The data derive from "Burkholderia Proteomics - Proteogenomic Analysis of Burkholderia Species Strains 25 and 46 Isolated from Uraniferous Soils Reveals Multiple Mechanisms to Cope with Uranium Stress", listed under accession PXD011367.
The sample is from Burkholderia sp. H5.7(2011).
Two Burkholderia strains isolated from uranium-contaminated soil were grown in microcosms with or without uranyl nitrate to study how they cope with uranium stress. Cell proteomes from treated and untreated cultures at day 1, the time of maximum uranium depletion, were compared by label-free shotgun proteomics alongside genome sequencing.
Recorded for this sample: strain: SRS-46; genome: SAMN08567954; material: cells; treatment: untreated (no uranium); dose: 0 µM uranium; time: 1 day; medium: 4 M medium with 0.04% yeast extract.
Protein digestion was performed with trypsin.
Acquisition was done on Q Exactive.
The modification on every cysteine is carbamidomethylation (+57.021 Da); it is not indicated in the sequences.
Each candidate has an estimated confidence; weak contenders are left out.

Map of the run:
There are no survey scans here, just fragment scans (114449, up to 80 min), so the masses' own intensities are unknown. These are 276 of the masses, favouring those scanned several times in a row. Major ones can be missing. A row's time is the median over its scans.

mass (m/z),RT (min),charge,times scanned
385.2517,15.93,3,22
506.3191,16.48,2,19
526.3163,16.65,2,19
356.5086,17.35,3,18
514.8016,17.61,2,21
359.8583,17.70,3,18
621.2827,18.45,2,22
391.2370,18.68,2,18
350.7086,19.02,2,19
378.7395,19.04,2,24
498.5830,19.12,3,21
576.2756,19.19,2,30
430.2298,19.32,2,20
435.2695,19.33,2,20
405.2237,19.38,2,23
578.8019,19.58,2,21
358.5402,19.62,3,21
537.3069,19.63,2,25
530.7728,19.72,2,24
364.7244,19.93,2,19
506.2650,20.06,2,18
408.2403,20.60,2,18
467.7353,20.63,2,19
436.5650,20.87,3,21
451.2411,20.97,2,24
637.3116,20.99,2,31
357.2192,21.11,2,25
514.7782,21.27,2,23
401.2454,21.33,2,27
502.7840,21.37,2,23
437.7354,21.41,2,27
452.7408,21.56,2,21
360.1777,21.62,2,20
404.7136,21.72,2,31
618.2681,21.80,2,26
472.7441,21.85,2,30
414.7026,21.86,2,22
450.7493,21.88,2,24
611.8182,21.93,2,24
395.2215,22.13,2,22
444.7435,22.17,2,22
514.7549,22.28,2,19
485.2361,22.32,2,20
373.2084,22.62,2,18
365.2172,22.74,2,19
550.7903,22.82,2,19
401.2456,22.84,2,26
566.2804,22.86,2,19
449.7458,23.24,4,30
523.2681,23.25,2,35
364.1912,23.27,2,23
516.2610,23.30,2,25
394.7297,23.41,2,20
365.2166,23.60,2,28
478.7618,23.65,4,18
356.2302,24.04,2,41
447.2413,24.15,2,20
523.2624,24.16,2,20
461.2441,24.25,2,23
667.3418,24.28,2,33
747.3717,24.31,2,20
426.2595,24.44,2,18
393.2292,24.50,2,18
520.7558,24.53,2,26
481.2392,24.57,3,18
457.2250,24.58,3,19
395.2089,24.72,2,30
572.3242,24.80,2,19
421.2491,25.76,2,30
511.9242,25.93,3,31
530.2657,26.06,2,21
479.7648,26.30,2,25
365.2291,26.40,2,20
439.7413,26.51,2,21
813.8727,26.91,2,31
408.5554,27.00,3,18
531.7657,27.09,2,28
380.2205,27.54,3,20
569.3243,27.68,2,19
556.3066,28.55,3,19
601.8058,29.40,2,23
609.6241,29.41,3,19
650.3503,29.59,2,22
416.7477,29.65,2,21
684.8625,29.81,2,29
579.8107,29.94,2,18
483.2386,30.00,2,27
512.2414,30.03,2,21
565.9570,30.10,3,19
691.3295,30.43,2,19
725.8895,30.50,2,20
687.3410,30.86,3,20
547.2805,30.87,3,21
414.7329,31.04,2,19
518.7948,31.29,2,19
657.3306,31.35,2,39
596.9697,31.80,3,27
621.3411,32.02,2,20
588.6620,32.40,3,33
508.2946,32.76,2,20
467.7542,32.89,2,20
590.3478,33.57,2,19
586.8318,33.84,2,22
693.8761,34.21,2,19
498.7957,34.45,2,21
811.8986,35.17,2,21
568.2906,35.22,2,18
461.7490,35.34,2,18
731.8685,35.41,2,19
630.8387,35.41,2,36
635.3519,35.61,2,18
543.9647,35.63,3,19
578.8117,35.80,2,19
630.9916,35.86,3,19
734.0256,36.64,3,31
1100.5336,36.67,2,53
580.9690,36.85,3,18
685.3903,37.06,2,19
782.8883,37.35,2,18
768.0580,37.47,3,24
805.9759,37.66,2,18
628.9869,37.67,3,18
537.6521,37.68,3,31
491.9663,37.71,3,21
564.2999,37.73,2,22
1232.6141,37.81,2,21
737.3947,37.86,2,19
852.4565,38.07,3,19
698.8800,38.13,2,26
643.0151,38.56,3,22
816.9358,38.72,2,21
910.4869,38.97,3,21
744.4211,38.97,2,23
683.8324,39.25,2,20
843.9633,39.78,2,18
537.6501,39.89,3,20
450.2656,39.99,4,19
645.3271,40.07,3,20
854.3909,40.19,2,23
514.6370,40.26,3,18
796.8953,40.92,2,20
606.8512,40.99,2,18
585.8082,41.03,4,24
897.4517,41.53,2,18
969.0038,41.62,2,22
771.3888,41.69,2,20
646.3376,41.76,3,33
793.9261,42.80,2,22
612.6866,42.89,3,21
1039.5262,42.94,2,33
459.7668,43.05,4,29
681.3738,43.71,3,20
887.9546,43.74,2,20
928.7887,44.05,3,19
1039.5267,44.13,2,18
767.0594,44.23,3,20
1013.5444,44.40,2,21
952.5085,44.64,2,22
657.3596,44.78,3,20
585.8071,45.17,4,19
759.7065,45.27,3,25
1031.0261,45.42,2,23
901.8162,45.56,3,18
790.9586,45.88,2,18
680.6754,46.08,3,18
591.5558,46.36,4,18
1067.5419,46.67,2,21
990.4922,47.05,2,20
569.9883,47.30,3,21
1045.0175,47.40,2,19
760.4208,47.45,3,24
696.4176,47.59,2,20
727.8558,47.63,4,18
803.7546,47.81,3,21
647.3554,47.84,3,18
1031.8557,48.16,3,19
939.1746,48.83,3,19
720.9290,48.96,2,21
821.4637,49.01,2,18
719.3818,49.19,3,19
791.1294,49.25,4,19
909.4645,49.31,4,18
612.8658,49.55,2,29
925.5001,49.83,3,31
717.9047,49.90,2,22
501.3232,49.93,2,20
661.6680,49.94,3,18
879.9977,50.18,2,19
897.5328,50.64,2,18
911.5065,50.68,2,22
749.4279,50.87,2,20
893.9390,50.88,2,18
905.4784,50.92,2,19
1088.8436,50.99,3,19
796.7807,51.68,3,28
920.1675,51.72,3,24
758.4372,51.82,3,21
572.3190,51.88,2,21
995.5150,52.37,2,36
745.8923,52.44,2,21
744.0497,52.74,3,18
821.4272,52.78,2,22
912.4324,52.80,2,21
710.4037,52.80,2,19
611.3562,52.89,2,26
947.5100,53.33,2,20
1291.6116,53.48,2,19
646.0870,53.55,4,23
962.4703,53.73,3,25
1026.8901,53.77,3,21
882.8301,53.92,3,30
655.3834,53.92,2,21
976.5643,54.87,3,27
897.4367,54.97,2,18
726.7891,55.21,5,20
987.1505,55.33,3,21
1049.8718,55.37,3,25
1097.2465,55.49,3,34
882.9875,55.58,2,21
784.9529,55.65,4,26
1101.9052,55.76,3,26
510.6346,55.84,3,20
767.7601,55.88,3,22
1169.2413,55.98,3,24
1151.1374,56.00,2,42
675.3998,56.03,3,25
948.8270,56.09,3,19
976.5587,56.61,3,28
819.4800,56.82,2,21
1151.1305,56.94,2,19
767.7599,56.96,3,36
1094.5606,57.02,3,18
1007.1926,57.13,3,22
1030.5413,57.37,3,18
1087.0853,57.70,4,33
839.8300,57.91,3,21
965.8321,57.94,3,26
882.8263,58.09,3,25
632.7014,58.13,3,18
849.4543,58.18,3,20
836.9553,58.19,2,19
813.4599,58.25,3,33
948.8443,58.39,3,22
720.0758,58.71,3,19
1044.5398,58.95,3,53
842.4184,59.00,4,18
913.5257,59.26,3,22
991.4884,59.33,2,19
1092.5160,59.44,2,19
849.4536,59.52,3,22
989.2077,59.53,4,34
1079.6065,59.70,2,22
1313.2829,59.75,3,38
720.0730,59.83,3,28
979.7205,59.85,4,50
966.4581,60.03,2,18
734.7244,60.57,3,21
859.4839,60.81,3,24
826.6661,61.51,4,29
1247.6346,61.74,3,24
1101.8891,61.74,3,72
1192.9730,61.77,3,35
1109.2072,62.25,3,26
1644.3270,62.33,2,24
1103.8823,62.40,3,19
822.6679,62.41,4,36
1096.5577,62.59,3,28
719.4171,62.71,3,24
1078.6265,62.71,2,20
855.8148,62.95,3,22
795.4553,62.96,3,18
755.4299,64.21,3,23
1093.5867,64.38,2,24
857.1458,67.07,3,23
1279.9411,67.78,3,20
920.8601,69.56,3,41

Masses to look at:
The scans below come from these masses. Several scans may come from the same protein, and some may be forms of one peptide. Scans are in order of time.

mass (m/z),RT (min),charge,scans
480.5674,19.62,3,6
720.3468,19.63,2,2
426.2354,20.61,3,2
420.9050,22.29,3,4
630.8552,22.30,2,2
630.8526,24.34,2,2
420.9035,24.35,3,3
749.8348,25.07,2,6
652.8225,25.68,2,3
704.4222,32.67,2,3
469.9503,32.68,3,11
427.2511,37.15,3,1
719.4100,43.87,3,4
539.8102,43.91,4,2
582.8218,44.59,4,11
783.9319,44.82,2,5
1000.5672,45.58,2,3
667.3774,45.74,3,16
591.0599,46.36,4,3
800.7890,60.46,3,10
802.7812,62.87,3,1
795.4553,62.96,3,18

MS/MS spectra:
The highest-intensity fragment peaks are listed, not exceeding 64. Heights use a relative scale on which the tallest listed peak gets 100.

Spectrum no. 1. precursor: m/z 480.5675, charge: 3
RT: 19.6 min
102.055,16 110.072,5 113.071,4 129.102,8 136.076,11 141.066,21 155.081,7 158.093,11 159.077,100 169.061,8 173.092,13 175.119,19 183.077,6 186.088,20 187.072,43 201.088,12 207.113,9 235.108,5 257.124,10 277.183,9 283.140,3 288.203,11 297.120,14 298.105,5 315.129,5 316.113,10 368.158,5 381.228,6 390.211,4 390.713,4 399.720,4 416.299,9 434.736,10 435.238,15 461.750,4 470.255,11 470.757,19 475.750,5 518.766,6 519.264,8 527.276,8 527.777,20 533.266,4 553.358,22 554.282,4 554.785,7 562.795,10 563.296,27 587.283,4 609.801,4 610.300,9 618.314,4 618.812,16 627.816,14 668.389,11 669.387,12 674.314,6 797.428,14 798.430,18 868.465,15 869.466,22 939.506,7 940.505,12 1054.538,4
What it could be:
- DAEANAAEDHKLR - 0.99
Protein: a variant or close relative of Chaperone protein DnaK (dnaK, P42373, Burkholderia cepacia)
Peaks accounted for:
y(1) 175.119
y(2) 288.203
y(3) 416.299
y(4) 553.358
y(4)++ 277.183
y(5) 668.389
y(6) 797.428
y(7) 868.465
y(7)++ 434.736
y(8) 939.506
y(8)++ 470.255
y(9)++ 527.276
y(10)++ 562.795
b(2) 187.072
b(3) 316.113
y(1)-NH3 158.093
y(6)-H2O++ 390.211
y(9)-NH3++ 518.766
y(10)-NH3++ 554.282
y(11)-H2O++ 618.314
b(2)-H2O 169.061
b(3)-H2O 298.105
a(2) 159.077
internal AE-CO 173.092
internal AE-H2O 183.077
internal AN 186.088
internal AE 201.088
internal ANA 257.124
internal EAN-H2O 297.120
internal EAN 315.129
imm(E) 102.055
imm(H) 110.072
y(6)-H2O++ isotope 390.713
y(9)-NH3++ isotope 519.264

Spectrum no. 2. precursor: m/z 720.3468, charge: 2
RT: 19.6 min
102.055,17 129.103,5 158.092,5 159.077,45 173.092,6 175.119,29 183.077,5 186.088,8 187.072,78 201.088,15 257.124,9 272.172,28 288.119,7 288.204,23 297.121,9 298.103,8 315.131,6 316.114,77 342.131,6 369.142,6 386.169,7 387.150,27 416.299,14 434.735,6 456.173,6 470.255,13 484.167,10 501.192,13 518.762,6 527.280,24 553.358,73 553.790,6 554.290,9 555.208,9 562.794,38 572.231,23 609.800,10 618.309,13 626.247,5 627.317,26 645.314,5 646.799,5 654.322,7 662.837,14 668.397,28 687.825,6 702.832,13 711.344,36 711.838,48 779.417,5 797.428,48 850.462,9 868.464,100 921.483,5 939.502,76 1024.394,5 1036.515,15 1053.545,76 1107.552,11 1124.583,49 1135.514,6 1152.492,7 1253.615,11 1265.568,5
The same neutral mass as scan 1, in a different charge state and at about the same time. Shared peaks include scan 1's y(4), y(6), y(7), y(7)++, y(8), y(8)++, y(9)++ and y(10)++.
What it could be:
- DAEANAAEDHKLR - 0.99
Protein: a variant or close relative of Chaperone protein DnaK (dnaK, P42373, Burkholderia cepacia)
Peaks accounted for:
y(1) 175.119
y(2) 288.204
y(3) 416.299
y(4) 553.358
y(6) 797.428
y(7) 868.464
y(7)++ 434.735
y(8) 939.502
y(8)++ 470.255
y(9) 1053.545
y(9)++ 527.280
y(10) 1124.583
y(10)++ 562.794
y(11) 1253.615
y(11)++ 627.317
y(12)++ 662.837
b(2) 187.072
b(3) 316.114
b(4) 387.150
b(5) 501.192
b(6) 572.231
b(10) 1024.394
b(11) 1152.492
b(12) 1265.568
y(1)-NH3 158.092
y(6)-H2O 779.417
y(7)-H2O 850.462
y(8)-H2O 921.483
y(9)-NH3 1036.515
y(9)-NH3++ 518.762
y(10)-NH3 1107.552
y(10)-H2O++ 553.790
y(11)-H2O++ 618.309
y(12)-NH3++ 654.322
b(3)-H2O 298.103
b(4)-H2O 369.142
b(5)-NH3 484.167
b(6)-NH3 555.208
b(7)-NH3 626.247
a(2) 159.077
a(3) 288.119
parent-H2O++ 711.344
parent-NH3++ 711.838
internal AE-CO 173.092
internal AE-H2O 183.077
internal AN 186.088
internal AE 201.088
internal ANA 257.124
internal EAN-H2O 297.121
internal EAN 315.131
internal AEAN 386.169
imm(E) 102.055

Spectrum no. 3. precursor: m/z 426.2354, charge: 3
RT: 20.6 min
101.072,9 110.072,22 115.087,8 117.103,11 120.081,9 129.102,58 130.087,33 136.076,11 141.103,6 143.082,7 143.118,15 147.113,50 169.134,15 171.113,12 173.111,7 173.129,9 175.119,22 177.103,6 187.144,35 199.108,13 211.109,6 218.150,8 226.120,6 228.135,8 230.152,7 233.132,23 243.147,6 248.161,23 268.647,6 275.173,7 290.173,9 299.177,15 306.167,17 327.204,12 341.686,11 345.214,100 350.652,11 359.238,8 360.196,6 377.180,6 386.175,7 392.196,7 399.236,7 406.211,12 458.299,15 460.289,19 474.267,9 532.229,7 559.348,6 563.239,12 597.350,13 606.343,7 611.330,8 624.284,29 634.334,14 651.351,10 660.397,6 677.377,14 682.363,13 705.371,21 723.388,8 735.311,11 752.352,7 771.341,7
What it could be:
- M[+15.9949]INKNTTIPTK - 0.98
Protein: a variant or close relative of Chaperone protein DnaK (dnaK, P42373, Burkholderia cepacia)
Peaks accounted for:
y(1) 147.113
y(2) 248.161
y(3) 345.214
y(3)++ 173.111
y(4) 458.299
y(5) 559.348
y(6) 660.397
y(1)-H2O 129.102
y(1)-NH3 130.087
y(2)-H2O 230.152
y(3)-H2O 327.204
a(2) 233.132

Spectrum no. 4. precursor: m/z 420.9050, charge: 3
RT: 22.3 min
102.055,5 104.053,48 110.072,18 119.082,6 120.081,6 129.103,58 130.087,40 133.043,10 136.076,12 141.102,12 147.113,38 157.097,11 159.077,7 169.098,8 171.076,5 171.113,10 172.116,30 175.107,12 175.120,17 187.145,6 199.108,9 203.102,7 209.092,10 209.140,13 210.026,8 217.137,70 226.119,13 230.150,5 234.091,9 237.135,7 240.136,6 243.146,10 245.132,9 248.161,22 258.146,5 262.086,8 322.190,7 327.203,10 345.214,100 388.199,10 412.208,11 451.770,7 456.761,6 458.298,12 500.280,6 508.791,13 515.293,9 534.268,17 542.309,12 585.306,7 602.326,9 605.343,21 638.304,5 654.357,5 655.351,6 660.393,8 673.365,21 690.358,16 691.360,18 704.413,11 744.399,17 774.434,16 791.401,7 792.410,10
Compared with scan 3, the neutral mass is about 15.99 Da lighter. Shared peaks include scan 3's y(1), y(2), y(3), y(4) and y(6).
What it could be:
- MINKNTTIPTK - 0.99
Protein: a variant or close relative of Chaperone protein DnaK (dnaK, P42373, Burkholderia cepacia)
Peaks accounted for:
y(1) 147.113
y(2) 248.161
y(3) 345.214
y(4) 458.298
y(6) 660.393
y(7) 774.434
y(8)++ 451.770
y(9)++ 508.791
b(2) 245.132
y(1)-H2O 129.103
y(1)-NH3 130.087
y(2)-H2O 230.150
y(3)-H2O 327.203
y(6)-NH3++ 322.190
y(9)-NH3++ 500.280
a(2) 217.137
internal PT-CO 171.113
internal TT-CO 175.107
internal PT 199.108
internal TT 203.102
internal NK 243.146
imm(M) 104.053

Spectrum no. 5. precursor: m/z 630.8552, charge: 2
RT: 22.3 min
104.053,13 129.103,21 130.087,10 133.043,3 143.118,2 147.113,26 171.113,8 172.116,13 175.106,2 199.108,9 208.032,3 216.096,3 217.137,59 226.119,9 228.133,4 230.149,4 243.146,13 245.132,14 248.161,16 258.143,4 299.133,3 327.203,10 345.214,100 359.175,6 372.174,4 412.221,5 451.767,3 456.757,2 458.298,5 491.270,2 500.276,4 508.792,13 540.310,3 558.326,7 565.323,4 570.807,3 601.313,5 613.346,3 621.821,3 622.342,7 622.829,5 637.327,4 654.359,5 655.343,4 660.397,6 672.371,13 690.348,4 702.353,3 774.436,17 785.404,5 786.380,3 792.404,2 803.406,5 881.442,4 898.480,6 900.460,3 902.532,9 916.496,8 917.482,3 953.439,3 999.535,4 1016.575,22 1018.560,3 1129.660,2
Same neutral mass as scan 4, at another charge and at about the same time. Recurring here: scan 4's y(1), y(2), y(3), y(4), y(6), y(7), y(8)++ and y(9)++.
What it could be:
- MINKNTTIPTK - 0.99
Protein: a variant or close relative of Chaperone protein DnaK (dnaK, P42373, Burkholderia cepacia)
Peaks accounted for:
y(1) 147.113
y(2) 248.161
y(3) 345.214
y(4) 458.298
y(6) 660.397
y(7) 774.436
y(8) 902.532
y(8)++ 451.767
y(9) 1016.575
y(9)++ 508.792
y(10) 1129.660
b(2) 245.132
b(3) 359.175
b(5) 601.313
b(7) 803.406
b(8) 916.496
y(1)-H2O 129.103
y(1)-NH3 130.087
y(2)-H2O 230.149
y(3)-H2O 327.203
y(9)-NH3++ 500.276
b(7)-H2O 785.404
b(7)-NH3 786.380
b(8)-H2O 898.480
a(2) 217.137
parent-NH3++ 622.342
internal PT-CO 171.113
internal PT 199.108
internal NT 216.096
internal IN 228.133
internal NK 243.146
imm(M) 104.053

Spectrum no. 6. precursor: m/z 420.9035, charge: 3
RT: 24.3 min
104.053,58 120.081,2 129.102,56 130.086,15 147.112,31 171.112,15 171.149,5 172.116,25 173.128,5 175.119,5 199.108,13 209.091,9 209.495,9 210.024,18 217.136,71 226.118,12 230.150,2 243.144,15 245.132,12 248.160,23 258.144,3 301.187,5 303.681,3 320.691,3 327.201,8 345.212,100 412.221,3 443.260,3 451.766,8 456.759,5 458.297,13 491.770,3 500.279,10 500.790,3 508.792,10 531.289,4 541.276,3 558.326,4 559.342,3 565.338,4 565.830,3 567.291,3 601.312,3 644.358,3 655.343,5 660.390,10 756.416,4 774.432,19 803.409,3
The same precursor as scan 4, but 2 min later. Recurring here: scan 4's y(1), y(2), y(3), y(4), y(6), y(7), y(8)++ and y(9)++.
What it could be:
- MINKNTTIPTK - 0.99
Protein: a variant or close relative of Chaperone protein DnaK (dnaK, P42373, Burkholderia cepacia)
Peaks accounted for:
y(1) 147.112
y(2) 248.160
y(3) 345.212
y(4) 458.297
y(5) 559.342
y(6) 660.390
y(7) 774.432
y(8)++ 451.766
y(9)++ 508.792
y(10)++ 565.338
b(2) 245.132
b(5) 601.312
b(7) 803.409
y(1)-H2O 129.102
y(1)-NH3 130.086
y(2)-H2O 230.150
y(3)-H2O 327.201
y(7)-H2O 756.416
y(8)-NH3++ 443.260
y(9)-NH3++ 500.279
a(2) 217.136
internal PT-CO 171.112
internal PT 199.108
internal NK 243.144
imm(M) 104.053

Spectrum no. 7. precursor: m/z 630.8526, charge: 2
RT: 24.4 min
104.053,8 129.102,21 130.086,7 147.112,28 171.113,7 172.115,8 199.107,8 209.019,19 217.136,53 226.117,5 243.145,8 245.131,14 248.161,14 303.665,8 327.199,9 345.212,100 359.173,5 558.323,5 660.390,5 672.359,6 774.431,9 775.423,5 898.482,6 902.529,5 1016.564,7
Same neutral mass as scan 6, at another charge and at about the same time. Recurring here: scan 6's b(2), y(1), y(2), y(3), y(6) and y(7).
What it could be:
- MINKNTTIPTK - 0.99
Protein: a variant or close relative of Chaperone protein DnaK (dnaK, P42373, Burkholderia cepacia)
Peaks accounted for:
y(1) 147.112
y(2) 248.161
y(3) 345.212
y(6) 660.390
y(7) 774.431
y(8) 902.529
y(9) 1016.564
b(2) 245.131
b(3) 359.173
y(1)-H2O 129.102
y(1)-NH3 130.086
y(3)-H2O 327.199
b(8)-H2O 898.482
a(2) 217.136
internal PT-CO 171.113
internal PT 199.107
internal NK 243.145
imm(M) 104.053

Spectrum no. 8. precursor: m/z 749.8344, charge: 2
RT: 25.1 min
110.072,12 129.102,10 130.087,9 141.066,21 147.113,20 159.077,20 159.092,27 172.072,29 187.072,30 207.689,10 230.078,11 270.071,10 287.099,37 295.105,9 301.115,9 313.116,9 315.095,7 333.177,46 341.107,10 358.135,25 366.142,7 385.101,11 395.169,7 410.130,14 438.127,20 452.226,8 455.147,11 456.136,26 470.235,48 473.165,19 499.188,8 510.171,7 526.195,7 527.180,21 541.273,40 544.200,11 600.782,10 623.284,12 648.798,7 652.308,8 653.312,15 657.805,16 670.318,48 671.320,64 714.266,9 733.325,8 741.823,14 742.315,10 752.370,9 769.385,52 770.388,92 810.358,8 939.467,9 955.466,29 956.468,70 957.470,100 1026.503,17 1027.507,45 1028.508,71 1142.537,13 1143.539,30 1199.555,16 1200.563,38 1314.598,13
What it could be:
- ADNGDAWVEAHGEK - 0.99
Protein: a variant or close relative of Chaperone protein DnaK (dnaK, P42373, Burkholderia cepacia)
Peaks accounted for:
y(1) 147.113
y(3) 333.177
y(4) 470.235
y(5) 541.273
y(6) 670.318
y(7) 769.385
y(8) 955.466
y(9) 1026.503
b(2) 187.072
b(3) 301.115
b(4) 358.135
b(5) 473.165
b(6) 544.200
y(1)-H2O 129.102
y(1)-NH3 130.087
y(4)-H2O 452.226
y(6)-H2O 652.308
b(4)-NH3 341.107
b(5)-H2O 455.147
b(5)-NH3 456.136
b(6)-H2O 526.195
b(6)-NH3 527.180
a(2) 159.077
internal DNG 287.099
internal EAHG 395.169
imm(H) 110.072
imm(W) 159.092

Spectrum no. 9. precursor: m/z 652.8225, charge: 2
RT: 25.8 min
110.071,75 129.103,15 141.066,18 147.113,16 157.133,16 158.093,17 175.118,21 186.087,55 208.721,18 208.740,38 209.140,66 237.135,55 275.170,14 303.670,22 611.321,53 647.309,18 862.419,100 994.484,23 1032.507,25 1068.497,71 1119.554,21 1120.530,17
What it could be:
- ANSGLSEEEIQK - 0.90
Protein: a variant or close relative of Chaperone protein DnaK (dnaK, P42373, Burkholderia cepacia)
Peaks accounted for:
y(1) 147.113
y(2) 275.170
y(7) 862.419
y(9) 1032.507
y(10) 1119.554
b(2) 186.087
y(1)-H2O 129.103
a(2) 158.093

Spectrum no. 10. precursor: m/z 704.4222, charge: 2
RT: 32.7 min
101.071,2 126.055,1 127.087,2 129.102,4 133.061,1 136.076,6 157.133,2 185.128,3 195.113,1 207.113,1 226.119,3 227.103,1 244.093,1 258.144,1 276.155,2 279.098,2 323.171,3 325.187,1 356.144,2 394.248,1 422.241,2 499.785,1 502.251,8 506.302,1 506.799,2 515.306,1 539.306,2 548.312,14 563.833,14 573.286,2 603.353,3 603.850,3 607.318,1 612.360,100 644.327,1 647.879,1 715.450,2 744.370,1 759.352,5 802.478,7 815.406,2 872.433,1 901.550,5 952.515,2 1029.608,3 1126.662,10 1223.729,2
What it could be:
- LAPPQVSAEVLRK - 0.99
Protein: a variant or close relative of Chaperone protein DnaK (dnaK, P42373, Burkholderia cepacia)
Peaks accounted for:
y(6) 715.450
y(7) 802.478
y(8) 901.550
y(9) 1029.608
y(9)++ 515.306
y(10) 1126.662
y(10)++ 563.833
y(11)++ 612.360
y(12)++ 647.879
b(2) 185.128
y(1)-H2O 129.102
y(9)-H2O++ 506.302
y(9)-NH3++ 506.799
y(11)-H2O++ 603.353
y(11)-NH3++ 603.850
a(2) 157.133
internal PP 195.113
internal PQ 226.119
internal VSA 258.144
internal PPQ 323.171
internal PQV 325.187
internal PPQV 422.241
imm(Q) 101.071

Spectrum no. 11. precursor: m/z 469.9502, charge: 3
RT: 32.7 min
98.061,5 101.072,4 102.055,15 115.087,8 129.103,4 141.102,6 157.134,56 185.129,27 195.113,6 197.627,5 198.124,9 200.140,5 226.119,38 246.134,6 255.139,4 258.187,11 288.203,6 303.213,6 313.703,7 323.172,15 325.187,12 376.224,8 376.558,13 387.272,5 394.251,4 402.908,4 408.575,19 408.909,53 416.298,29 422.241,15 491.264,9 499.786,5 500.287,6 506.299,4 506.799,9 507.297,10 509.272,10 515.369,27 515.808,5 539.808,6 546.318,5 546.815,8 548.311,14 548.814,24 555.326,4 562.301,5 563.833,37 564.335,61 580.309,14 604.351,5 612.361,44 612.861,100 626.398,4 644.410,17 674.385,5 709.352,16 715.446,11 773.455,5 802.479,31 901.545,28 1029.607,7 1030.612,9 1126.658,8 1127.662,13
The same neutral mass as scan 10, at another charge and at about the same time. The peaks in common include that scan's b(2), y(6), y(7), y(8), y(9), y(10), y(10)++ and y(11)++.
What it could be:
- LAPPQVSAEVLRK - 0.99
Protein: a variant or close relative of Chaperone protein DnaK (dnaK, P42373, Burkholderia cepacia)
Peaks accounted for:
y(2) 303.213
y(3) 416.298
y(4) 515.369
y(4)++ 258.187
y(5) 644.410
y(6) 715.446
y(7) 802.479
y(8) 901.545
y(9) 1029.607
y(10) 1126.658
y(10)++ 563.833
y(10)+++ 376.224
y(11)++ 612.361
y(11)+++ 408.575
b(2) 185.129
b(5) 507.297
y(1)-H2O 129.103
y(3)-NH3++ 200.140
y(5)-H2O 626.398
y(5)-H2O++ 313.703
y(9)-H2O++ 506.299
a(2) 157.134
internal PPQ 323.172
internal PQV 325.187
internal PPQV 422.241
internal PPQVS 509.272
internal PPQVSA 580.309
imm(Q) 101.072
imm(E) 102.055

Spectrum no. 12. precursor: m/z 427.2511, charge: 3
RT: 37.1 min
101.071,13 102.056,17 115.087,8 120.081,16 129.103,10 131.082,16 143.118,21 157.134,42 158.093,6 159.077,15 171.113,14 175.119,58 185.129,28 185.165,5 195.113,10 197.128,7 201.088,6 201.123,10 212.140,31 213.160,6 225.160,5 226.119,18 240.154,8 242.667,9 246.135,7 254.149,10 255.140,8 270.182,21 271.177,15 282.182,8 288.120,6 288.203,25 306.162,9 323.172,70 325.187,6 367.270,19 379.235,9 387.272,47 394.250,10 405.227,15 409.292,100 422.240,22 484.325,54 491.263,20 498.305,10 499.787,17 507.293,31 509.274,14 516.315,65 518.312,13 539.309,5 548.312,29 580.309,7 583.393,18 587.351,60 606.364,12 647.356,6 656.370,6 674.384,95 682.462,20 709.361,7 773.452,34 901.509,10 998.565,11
Against scan 11, this peptide measures about 128.10 Da lighter. Recurring here: that scan's b(2) and b(5). Shifted by that mass: scan 11's y(2) to 175.119 (y(1) here), y(3) to 288.203 (y(2) here), y(4) to 387.272 (y(3) here), y(5) to 516.315 (y(4) here), y(6) to 587.351 (y(5) here).
What it could be:
- LAPPQVSAEVLR - 0.99
Protein: a variant or close relative of Chaperone protein DnaK (dnaK, P42373, Burkholderia cepacia)
Peaks accounted for:
y(1) 175.119
y(2) 288.203
y(3) 387.272
y(4) 516.315
y(5) 587.351
y(6) 674.384
y(7) 773.452
y(8) 901.509
y(9) 998.565
y(9)++ 499.787
y(10)++ 548.312
b(2) 185.129
b(3) 282.182
b(4) 379.235
b(5) 507.293
b(6) 606.364
y(1)-NH3 158.093
y(2)-NH3 271.177
y(4)-H2O 498.305
y(6)-H2O 656.370
y(10)-H2O++ 539.309
a(2) 157.134
internal SA-CO 131.082
internal SA 159.077
internal VL-CO 185.165
internal PP 195.113
internal AE 201.088
internal VL 213.160
internal PQ 226.119
internal SAE 288.120
internal PPQ 323.172
internal PQV 325.187
internal PPQV 422.240
internal PPQVS 509.274
internal PPQVSA 580.309
imm(Q) 101.071
imm(E) 102.056

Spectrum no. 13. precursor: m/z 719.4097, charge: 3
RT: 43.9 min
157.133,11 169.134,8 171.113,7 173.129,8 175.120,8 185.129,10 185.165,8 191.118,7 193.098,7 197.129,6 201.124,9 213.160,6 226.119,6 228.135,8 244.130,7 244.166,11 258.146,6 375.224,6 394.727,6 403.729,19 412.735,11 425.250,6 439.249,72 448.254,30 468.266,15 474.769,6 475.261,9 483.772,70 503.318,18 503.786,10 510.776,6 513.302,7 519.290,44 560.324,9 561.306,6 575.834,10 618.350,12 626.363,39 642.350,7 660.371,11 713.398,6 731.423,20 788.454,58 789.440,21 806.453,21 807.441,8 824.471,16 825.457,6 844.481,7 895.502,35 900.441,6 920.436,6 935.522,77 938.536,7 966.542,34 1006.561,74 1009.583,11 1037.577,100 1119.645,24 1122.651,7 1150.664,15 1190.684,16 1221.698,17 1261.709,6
What it could be:
- RIINEPTAAALAFGLDKVEK - 0.99
Protein: a variant or close relative of Chaperone protein DnaK (dnaK, P42373, Burkholderia cepacia)
Peaks accounted for:
y(3) 375.224
y(4) 503.318
y(5) 618.350
y(6) 731.423
y(7) 788.454
y(7)++ 394.727
y(8) 935.522
y(8)++ 468.266
y(9) 1006.561
y(9)++ 503.786
y(10) 1119.645
y(10)++ 560.324
y(11) 1190.684
y(12) 1261.709
b(5) 626.363
b(7) 824.471
b(7)++ 412.735
b(8) 895.502
b(8)++ 448.254
b(9) 966.542
b(9)++ 483.772
b(10) 1037.577
b(10)++ 519.290
b(11) 1150.664
b(11)++ 575.834
b(12) 1221.698
b(14)++ 713.398
y(2)-H2O 258.146
b(7)-H2O 806.453
b(7)-NH3 807.441
b(7)-H2O++ 403.729
b(8)-H2O++ 439.249
b(9)-H2O++ 474.769
b(9)-NH3++ 475.261
b(10)-NH3++ 510.776
a(10) 1009.583
internal AL-CO 157.133
internal GL 171.113
internal AL 185.129
internal IN 228.135
internal DK 244.130

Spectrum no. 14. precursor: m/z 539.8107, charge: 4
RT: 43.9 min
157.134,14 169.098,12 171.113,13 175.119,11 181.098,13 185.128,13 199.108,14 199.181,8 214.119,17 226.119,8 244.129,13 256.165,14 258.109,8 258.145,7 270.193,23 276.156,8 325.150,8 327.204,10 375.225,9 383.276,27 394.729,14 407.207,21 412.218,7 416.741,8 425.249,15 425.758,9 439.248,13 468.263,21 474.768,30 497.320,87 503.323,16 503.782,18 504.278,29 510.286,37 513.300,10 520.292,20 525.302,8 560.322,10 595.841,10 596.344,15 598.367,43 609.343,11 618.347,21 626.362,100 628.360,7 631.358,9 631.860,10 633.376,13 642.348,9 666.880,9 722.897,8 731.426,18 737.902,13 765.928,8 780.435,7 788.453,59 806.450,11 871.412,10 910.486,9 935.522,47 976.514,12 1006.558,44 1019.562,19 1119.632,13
The same neutral mass as scan 13, at another charge and at about the same time. Shared peaks include scan 13's y(7), y(7)++, y(8), y(8)++, y(9), y(9)++, y(10) and y(10)++.
What it could be:
- RIINEPTAAALAFGLDKVEK - 0.99
Protein: a variant or close relative of Chaperone protein DnaK (dnaK, P42373, Burkholderia cepacia)
Peaks accounted for:
y(2) 276.156
y(3) 375.225
y(4) 503.323
y(5) 618.347
y(6) 731.426
y(7) 788.453
y(7)++ 394.729
y(8) 935.522
y(8)++ 468.263
y(9) 1006.558
y(9)++ 503.782
y(10) 1119.632
y(10)++ 560.322
y(11)++ 595.841
y(12)++ 631.358
y(13)++ 666.880
y(15)++ 765.928
b(2) 270.193
b(3) 383.276
b(4) 497.320
b(5) 626.362
y(2)-H2O 258.145
b(5)-NH3 609.343
b(7)-H2O 806.450
b(8)-H2O++ 439.248
b(9)-H2O++ 474.768
b(10)-H2O 1019.562
b(10)-H2O++ 510.286
a(5) 598.367
internal AL-CO 157.134
internal GL 171.113
internal PT-H2O 181.098
internal AL 185.128
internal PT 199.108
internal AAA 214.119
internal DK 244.129
internal AAL 256.165
internal AAAL 327.204
internal PTAAA 412.218
internal PTAAAL 525.302
y(12)++ isotope 631.860

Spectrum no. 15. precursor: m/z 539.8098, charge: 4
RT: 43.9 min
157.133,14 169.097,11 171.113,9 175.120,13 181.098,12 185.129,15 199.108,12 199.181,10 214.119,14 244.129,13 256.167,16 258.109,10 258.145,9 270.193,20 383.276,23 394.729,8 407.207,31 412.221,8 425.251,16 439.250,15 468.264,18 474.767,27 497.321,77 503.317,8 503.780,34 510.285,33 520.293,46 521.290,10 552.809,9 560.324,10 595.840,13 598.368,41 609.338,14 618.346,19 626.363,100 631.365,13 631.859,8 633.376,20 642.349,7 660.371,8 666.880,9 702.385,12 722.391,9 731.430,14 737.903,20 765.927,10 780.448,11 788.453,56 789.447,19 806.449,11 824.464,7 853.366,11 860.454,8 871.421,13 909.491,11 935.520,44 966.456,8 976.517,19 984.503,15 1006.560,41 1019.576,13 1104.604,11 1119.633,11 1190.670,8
Same neutral mass as scan 13, in a different charge state and at about the same time. Recurring here: scan 13's y(7)++, y(8), y(8)++, y(9), y(9)++, y(10), y(10)++ and y(11).
What it could be:
- RIINEPTAAALAFGLDKVEK - 0.99
Protein: a variant or close relative of Chaperone protein DnaK (dnaK, P42373, Burkholderia cepacia)
Peaks accounted for:
y(4) 503.317
y(5) 618.346
y(6) 731.430
y(7) 788.453
y(7)++ 394.729
y(8) 935.520
y(8)++ 468.264
y(9) 1006.560
y(9)++ 503.780
y(10) 1119.633
y(10)++ 560.324
y(11) 1190.670
y(11)++ 595.840
y(12)++ 631.365
y(13)++ 666.880
y(15)++ 765.927
b(2) 270.193
b(3) 383.276
b(4) 497.321
b(5) 626.363
b(7) 824.464
y(2)-H2O 258.145
b(5)-NH3 609.338
b(7)-H2O 806.449
b(8)-H2O++ 439.250
b(9)-H2O++ 474.767
b(10)-H2O 1019.576
b(10)-H2O++ 510.285
a(5) 598.368
internal AL-CO 157.133
internal GL 171.113
internal PT-H2O 181.098
internal AL 185.129
internal PT 199.108
internal AAA 214.119
internal DK 244.129
internal AAL 256.167
internal PTAAA 412.221

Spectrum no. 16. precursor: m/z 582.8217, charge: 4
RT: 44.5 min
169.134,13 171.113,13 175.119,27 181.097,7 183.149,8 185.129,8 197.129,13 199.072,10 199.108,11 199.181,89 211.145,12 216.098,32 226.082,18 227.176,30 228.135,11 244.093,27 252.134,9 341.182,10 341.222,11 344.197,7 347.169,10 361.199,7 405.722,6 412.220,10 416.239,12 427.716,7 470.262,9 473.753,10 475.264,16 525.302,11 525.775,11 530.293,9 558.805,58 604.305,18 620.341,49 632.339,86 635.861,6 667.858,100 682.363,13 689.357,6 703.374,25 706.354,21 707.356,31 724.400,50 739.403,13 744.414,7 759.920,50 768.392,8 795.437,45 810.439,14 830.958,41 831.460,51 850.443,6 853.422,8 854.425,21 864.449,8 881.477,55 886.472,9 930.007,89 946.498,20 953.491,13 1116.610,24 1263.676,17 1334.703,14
What it could be:
- IINEPTAAALAFGLDKVEKGDR - 0.99
Protein: a variant or close relative of Chaperone protein DnaK (dnaK, P42373, Burkholderia cepacia)
Peaks accounted for:
y(1) 175.119
y(3) 347.169
y(4) 475.264
y(5) 604.305
y(6) 703.374
y(7)++ 416.239
y(8) 946.498
y(8)++ 473.753
y(9)++ 530.293
y(10) 1116.610
y(10)++ 558.805
y(11) 1263.676
y(11)++ 632.339
y(12) 1334.703
y(12)++ 667.858
y(13)++ 724.400
y(14)++ 759.920
y(15)++ 795.437
y(16)++ 830.958
y(18)++ 930.007
y(18)+++ 620.341
b(2) 227.176
b(3) 341.222
b(4) 470.262
b(7) 739.403
b(8) 810.439
b(9) 881.477
b(9)-NH3 864.449
a(2) 199.181
internal GL 171.113
internal PT-H2O 181.097
internal AL 185.129
internal PT 199.108
internal NE-CO 216.098
internal NE-H2O 226.082
internal IN 228.135
internal NE 244.093
internal PTAA 341.182
internal PTAAA 412.220
internal PTAAAL 525.302
y(16)++ isotope 831.460

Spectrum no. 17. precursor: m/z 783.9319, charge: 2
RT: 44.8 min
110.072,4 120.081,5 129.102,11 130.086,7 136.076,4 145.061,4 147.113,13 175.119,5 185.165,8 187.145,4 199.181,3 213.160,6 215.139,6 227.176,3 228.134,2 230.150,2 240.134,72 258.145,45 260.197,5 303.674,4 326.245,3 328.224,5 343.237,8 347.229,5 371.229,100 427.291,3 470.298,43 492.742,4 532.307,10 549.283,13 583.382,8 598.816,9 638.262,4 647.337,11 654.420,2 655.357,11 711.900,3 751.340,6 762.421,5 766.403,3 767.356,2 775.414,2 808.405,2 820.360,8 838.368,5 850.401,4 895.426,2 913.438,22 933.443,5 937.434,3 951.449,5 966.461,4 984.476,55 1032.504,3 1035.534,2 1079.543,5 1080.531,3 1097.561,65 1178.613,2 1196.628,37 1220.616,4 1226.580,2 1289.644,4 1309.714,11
What it could be: none found

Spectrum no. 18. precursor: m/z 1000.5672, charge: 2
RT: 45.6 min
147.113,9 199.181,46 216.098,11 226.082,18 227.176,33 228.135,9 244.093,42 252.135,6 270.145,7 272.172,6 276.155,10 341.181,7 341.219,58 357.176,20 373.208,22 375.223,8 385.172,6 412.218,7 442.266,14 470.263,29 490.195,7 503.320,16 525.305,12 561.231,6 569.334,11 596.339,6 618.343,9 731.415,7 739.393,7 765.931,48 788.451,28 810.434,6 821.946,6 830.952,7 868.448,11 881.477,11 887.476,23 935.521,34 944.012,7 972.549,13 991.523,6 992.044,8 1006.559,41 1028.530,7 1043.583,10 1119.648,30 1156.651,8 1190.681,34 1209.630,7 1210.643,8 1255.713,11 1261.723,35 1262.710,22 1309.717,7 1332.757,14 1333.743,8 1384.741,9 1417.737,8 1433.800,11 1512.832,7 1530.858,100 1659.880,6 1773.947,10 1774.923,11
Compared with scan 13, the neutral mass is about 156.09 Da lighter. Recurring here: scan 13's y(4), y(5), y(7), y(8), y(9), y(10), y(11) and y(12). Moved by the same mass: that scan's b(10) to 881.477 (b(9) here).
What it could be:
- IINEPTAAALAFGLDKVEK - 0.99
Protein: a variant or close relative of Chaperone protein DnaK (dnaK, P42373, Burkholderia cepacia)
Peaks accounted for:
y(1) 147.113
y(2) 276.155
y(3) 375.223
y(4) 503.320
y(5) 618.343
y(7) 788.451
y(8) 935.521
y(9) 1006.559
y(10) 1119.648
y(11) 1190.681
y(12) 1261.723
y(13) 1332.757
y(14) 1433.800
y(15) 1530.858
y(15)++ 765.931
y(16) 1659.880
y(17) 1773.947
y(17)++ 887.476
y(18)++ 944.012
b(2) 227.176
b(3) 341.219
b(4) 470.263
b(7) 739.393
b(8) 810.434
b(9) 881.477
y(15)-H2O 1512.832
y(16)-NH3++ 821.946
a(2) 199.181
a(4) 442.266
parent-NH3++ 992.044
internal NE-CO 216.098
internal NE-H2O 226.082
internal IN 228.135
internal NE 244.093
internal PTA-H2O 252.135
internal PTA 270.145
internal PTAA 341.181
internal INE 357.176
internal PTAAA 412.218
internal PTAAAL 525.305

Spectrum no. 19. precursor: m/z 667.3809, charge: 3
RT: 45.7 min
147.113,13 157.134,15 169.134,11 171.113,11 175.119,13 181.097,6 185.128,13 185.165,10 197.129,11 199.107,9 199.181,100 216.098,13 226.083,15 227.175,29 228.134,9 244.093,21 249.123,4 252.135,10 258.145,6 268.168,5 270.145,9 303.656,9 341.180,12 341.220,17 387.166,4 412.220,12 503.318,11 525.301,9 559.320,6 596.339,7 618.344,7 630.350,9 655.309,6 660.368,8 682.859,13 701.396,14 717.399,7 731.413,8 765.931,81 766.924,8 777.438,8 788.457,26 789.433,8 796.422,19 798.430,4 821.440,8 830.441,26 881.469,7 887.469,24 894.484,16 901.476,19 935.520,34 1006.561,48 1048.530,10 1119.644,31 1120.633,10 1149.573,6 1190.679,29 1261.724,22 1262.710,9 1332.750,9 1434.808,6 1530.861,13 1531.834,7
The same neutral mass as scan 18, in a different charge state and at about the same time. Recurring here: scan 18's y(9), y(10), y(11), y(12), y(13), y(15), y(15)++ and y(17)++.
What it could be:
- IINEPTAAALAFGLDKVEK - 0.99
Protein: a variant or close relative of Chaperone protein DnaK (dnaK, P42373, Burkholderia cepacia)
Peaks accounted for:
y(1) 147.113
y(4) 503.318
y(5) 618.344
y(7) 788.457
y(8) 935.520
y(9) 1006.561
y(10) 1119.644
y(11) 1190.679
y(12) 1261.724
y(13) 1332.750
y(14)++ 717.399
y(15) 1530.861
y(15)++ 765.931
y(16)++ 830.441
y(17)++ 887.469
b(2) 227.175
b(3) 341.220
b(9) 881.469
y(2)-H2O 258.145
y(16)-H2O++ 821.440
a(2) 199.181
internal AL-CO 157.134
internal GL 171.113
internal PT-H2O 181.097
internal AL 185.128
internal PT 199.107
internal NE-CO 216.098
internal NE-H2O 226.083
internal IN 228.134
internal NE 244.093
internal PTA-H2O 252.135
internal PTA 270.145
internal PTAA 341.180
internal PTAAA 412.220
internal PTAAAL 525.301

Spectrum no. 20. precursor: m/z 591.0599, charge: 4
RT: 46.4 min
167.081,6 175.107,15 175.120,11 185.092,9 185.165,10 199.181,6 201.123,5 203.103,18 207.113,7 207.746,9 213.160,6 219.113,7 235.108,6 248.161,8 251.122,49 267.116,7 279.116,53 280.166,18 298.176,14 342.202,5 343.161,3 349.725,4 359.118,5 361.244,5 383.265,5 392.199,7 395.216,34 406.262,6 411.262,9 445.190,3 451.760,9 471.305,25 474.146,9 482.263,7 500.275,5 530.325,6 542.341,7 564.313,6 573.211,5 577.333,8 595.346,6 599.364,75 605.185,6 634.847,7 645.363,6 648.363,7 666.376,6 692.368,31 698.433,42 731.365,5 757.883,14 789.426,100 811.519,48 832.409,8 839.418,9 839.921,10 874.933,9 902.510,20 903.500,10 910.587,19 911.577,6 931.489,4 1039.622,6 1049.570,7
What it could be:
- TTPSIIAYMDDNEVLVGAPAKR - 0.99
Protein: Chaperone protein DnaK (dnaK, P42373, Burkholderia cepacia)
Peaks accounted for:
y(1) 175.120
y(4) 471.305
y(5) 542.341
y(6) 599.364
y(7) 698.433
y(7)++ 349.725
y(8) 811.519
y(8)++ 406.262
y(9) 910.587
y(10) 1039.622
y(11)++ 577.333
y(12)++ 634.847
y(13)++ 692.368
y(14)++ 757.883
y(15)++ 839.418
y(16)++ 874.933
y(17)++ 931.489
b(2) 203.103
b(5) 500.275
b(2)-H2O 185.092
b(5)-H2O 482.263
b(6)-H2O 595.346
b(7)-H2O 666.376
a(2) 175.107
internal VL-CO 185.165
internal SI 201.123
internal AY-CO 207.113
internal VL 213.160
internal AY 235.108
internal PSI-H2O 280.166
internal PSI 298.176
internal EVL 342.202
internal NEV 343.161
internal DNE 359.118
internal PSII 411.262
internal DDNE 474.146
internal PSIIAY 645.363
y(15)++ isotope 839.921

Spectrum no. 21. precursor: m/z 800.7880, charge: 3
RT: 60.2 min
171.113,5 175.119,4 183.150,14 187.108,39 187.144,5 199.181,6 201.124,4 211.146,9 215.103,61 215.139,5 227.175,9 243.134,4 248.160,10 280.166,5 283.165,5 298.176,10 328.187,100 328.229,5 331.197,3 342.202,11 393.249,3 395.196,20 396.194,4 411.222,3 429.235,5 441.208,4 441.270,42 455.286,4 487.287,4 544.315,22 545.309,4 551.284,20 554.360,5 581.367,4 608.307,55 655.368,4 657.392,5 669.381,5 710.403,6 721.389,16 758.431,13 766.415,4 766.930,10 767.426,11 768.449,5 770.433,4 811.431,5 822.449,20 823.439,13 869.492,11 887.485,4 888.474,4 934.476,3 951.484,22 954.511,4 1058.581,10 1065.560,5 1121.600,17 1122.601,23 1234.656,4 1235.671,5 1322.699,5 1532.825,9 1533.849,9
What it could be:
- DVLLLDVTPLSLGIETLGGVM[+15.9949]TK - 0.99
Protein: a variant or close relative of Chaperone protein DnaK (dnaK, P42373, Burkholderia cepacia)
Peaks accounted for:
y(2) 248.160
y(3) 395.196
y(5) 551.284
y(6) 608.307
y(7) 721.389
y(8) 822.449
y(9) 951.484
y(11) 1121.600
y(12) 1234.656
y(15)++ 766.415
b(2) 215.103
b(3) 328.187
b(4) 441.270
b(5) 554.360
b(6) 669.381
b(7) 768.449
b(8) 869.492
y(3)-CH4SO 331.197
y(5)-CH4SO 487.287
y(7)-CH4SO 657.392
y(9)-CH4SO 887.485
a(2) 187.108
internal LG 171.113
internal PL-CO 183.150
internal TL-CO 187.144
internal LL-CO 199.181
internal VT 201.124
internal PL 211.146
internal TL 215.139
internal LL 227.175
internal IE 243.134
internal VTP-H2O 280.166
internal VTP 298.176
internal LLD 342.202
internal LDVT 429.235
internal LLLD 455.286
internal PLSLGI 581.367
y(11) isotope 1122.601

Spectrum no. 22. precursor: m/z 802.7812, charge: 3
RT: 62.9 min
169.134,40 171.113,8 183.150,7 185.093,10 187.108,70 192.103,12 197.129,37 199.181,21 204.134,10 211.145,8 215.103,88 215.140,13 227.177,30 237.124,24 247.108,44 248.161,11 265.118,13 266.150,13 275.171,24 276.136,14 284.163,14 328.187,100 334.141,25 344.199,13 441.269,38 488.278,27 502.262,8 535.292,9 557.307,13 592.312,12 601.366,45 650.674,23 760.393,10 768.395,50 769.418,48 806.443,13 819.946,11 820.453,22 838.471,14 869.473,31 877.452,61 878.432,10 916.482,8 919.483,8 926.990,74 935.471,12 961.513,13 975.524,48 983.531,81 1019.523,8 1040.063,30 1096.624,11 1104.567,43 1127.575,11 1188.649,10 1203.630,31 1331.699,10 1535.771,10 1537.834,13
Compared with scan 21, this peptide measures about 5.98 Da heavier. Recurring here: scan 21's b(2), b(3), b(4) and y(2). Shifted by that mass, divided by the ion's charge: scan 21's y(11) to 1127.575, y(15)++ to 769.418.
What it could be:
- DVLLLDVTPLSLGIETLGGVMTK with a sodium ion in place of a proton (+21.982 Da) (unlocalised) - 0.90
Protein: a variant or close relative of Chaperone protein DnaK (dnaK, P42373, Burkholderia cepacia)
Peaks accounted for:
y(2) 248.161
y(5) 535.292
y(6) 592.312
y(8) 806.443
y(11) 1127.575
y(15) 1537.834
y(15)++ 769.418
y(16)++ 819.946
y(17)++ 869.473
y(18)++ 926.990
y(19)++ 983.531
y(20)++ 1040.063
y(21)++ 1096.624
b(2) 215.103
b(3) 328.187
b(4) 441.269
y(7)-H2O++ 344.199
a(2) 187.108
internal LG 171.113
internal PL-CO 183.150
internal TL-H2O 197.129
internal LL-CO 199.181
internal PL 211.145
internal TL 215.140
internal LL 227.177
internal IE[+21.9819]-H2O 247.108
internal IE[+21.9819] 265.118

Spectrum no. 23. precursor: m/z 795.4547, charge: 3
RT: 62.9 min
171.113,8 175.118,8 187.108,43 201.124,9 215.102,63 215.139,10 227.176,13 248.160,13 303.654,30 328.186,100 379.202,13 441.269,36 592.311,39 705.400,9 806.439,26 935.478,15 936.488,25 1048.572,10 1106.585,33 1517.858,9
Compared with scan 21, this peptide measures about 16.00 Da lighter. The peaks in common include scan 21's b(2), b(3), b(4) and y(2). Moved by the same mass: that scan's y(3) to 379.202, y(6) to 592.311, y(7) to 705.400, y(8) to 806.439, y(9) to 935.478.
What it could be:
- DVLLLDVTPLSLGIETLGGVMTK - 0.90
Protein: a variant or close relative of Chaperone protein DnaK (dnaK, P42373, Burkholderia cepacia)
Peaks accounted for:
y(2) 248.160
y(3) 379.202
y(6) 592.311
y(7) 705.400
y(8) 806.439
y(9) 935.478
y(10) 1048.572
b(2) 215.102
b(3) 328.186
b(4) 441.269
a(2) 187.108
internal LG 171.113
internal VT 201.124
internal TL 215.139
internal LL 227.176

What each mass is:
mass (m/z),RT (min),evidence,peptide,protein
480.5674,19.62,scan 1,DAEANAAEDHKLR,a variant or close relative of dnaK
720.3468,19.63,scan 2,DAEANAAEDHKLR,a variant or close relative of dnaK
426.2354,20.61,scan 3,M[+15.9949]INKNTTIPTK,a variant or close relative of dnaK
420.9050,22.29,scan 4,MINKNTTIPTK,a variant or close relative of dnaK
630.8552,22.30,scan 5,MINKNTTIPTK,a variant or close relative of dnaK
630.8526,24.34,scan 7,MINKNTTIPTK,a variant or close relative of dnaK
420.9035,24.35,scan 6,MINKNTTIPTK,a variant or close relative of dnaK
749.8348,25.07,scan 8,ADNGDAWVEAHGEK,a variant or close relative of dnaK
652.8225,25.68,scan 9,ANSGLSEEEIQK,a variant or close relative of dnaK
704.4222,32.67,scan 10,LAPPQVSAEVLRK,a variant or close relative of dnaK
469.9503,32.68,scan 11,LAPPQVSAEVLRK,a variant or close relative of dnaK
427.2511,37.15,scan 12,LAPPQVSAEVLR,a variant or close relative of dnaK
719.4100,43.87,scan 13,RIINEPTAAALAFGLDKVEK,a variant or close relative of dnaK
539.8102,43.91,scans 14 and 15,RIINEPTAAALAFGLDKVEK,a variant or close relative of dnaK
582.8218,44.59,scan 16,IINEPTAAALAFGLDKVEKGDR,a variant or close relative of dnaK
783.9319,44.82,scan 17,unknown,-
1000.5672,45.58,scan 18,IINEPTAAALAFGLDKVEK,a variant or close relative of dnaK
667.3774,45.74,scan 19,IINEPTAAALAFGLDKVEK,a variant or close relative of dnaK
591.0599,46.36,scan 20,TTPSIIAYMDDNEVLVGAPAKR,dnaK
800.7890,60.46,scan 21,DVLLLDVTPLSLGIETLGGVM[+15.9949]TK,a variant or close relative of dnaK
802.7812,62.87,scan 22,"DVLLLDVTPLSLGIETLGGVMTK and a sodium ion in place of a proton (+21.982 Da), position not fixed by the fragments",a variant or close relative of dnaK
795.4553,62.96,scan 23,DVLLLDVTPLSLGIETLGGVMTK,a variant or close relative of dnaK

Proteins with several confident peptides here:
- Scans 1, 2, 3, 4, 5, 6, 7, 8, 9, 10, 11, 12, 13, 14, 15, 16, 18, 19, 20, 21, 22 and 23: 11 peptides of Chaperone protein DnaK (dnaK, P42373, Burkholderia cepacia) or of its close relatives.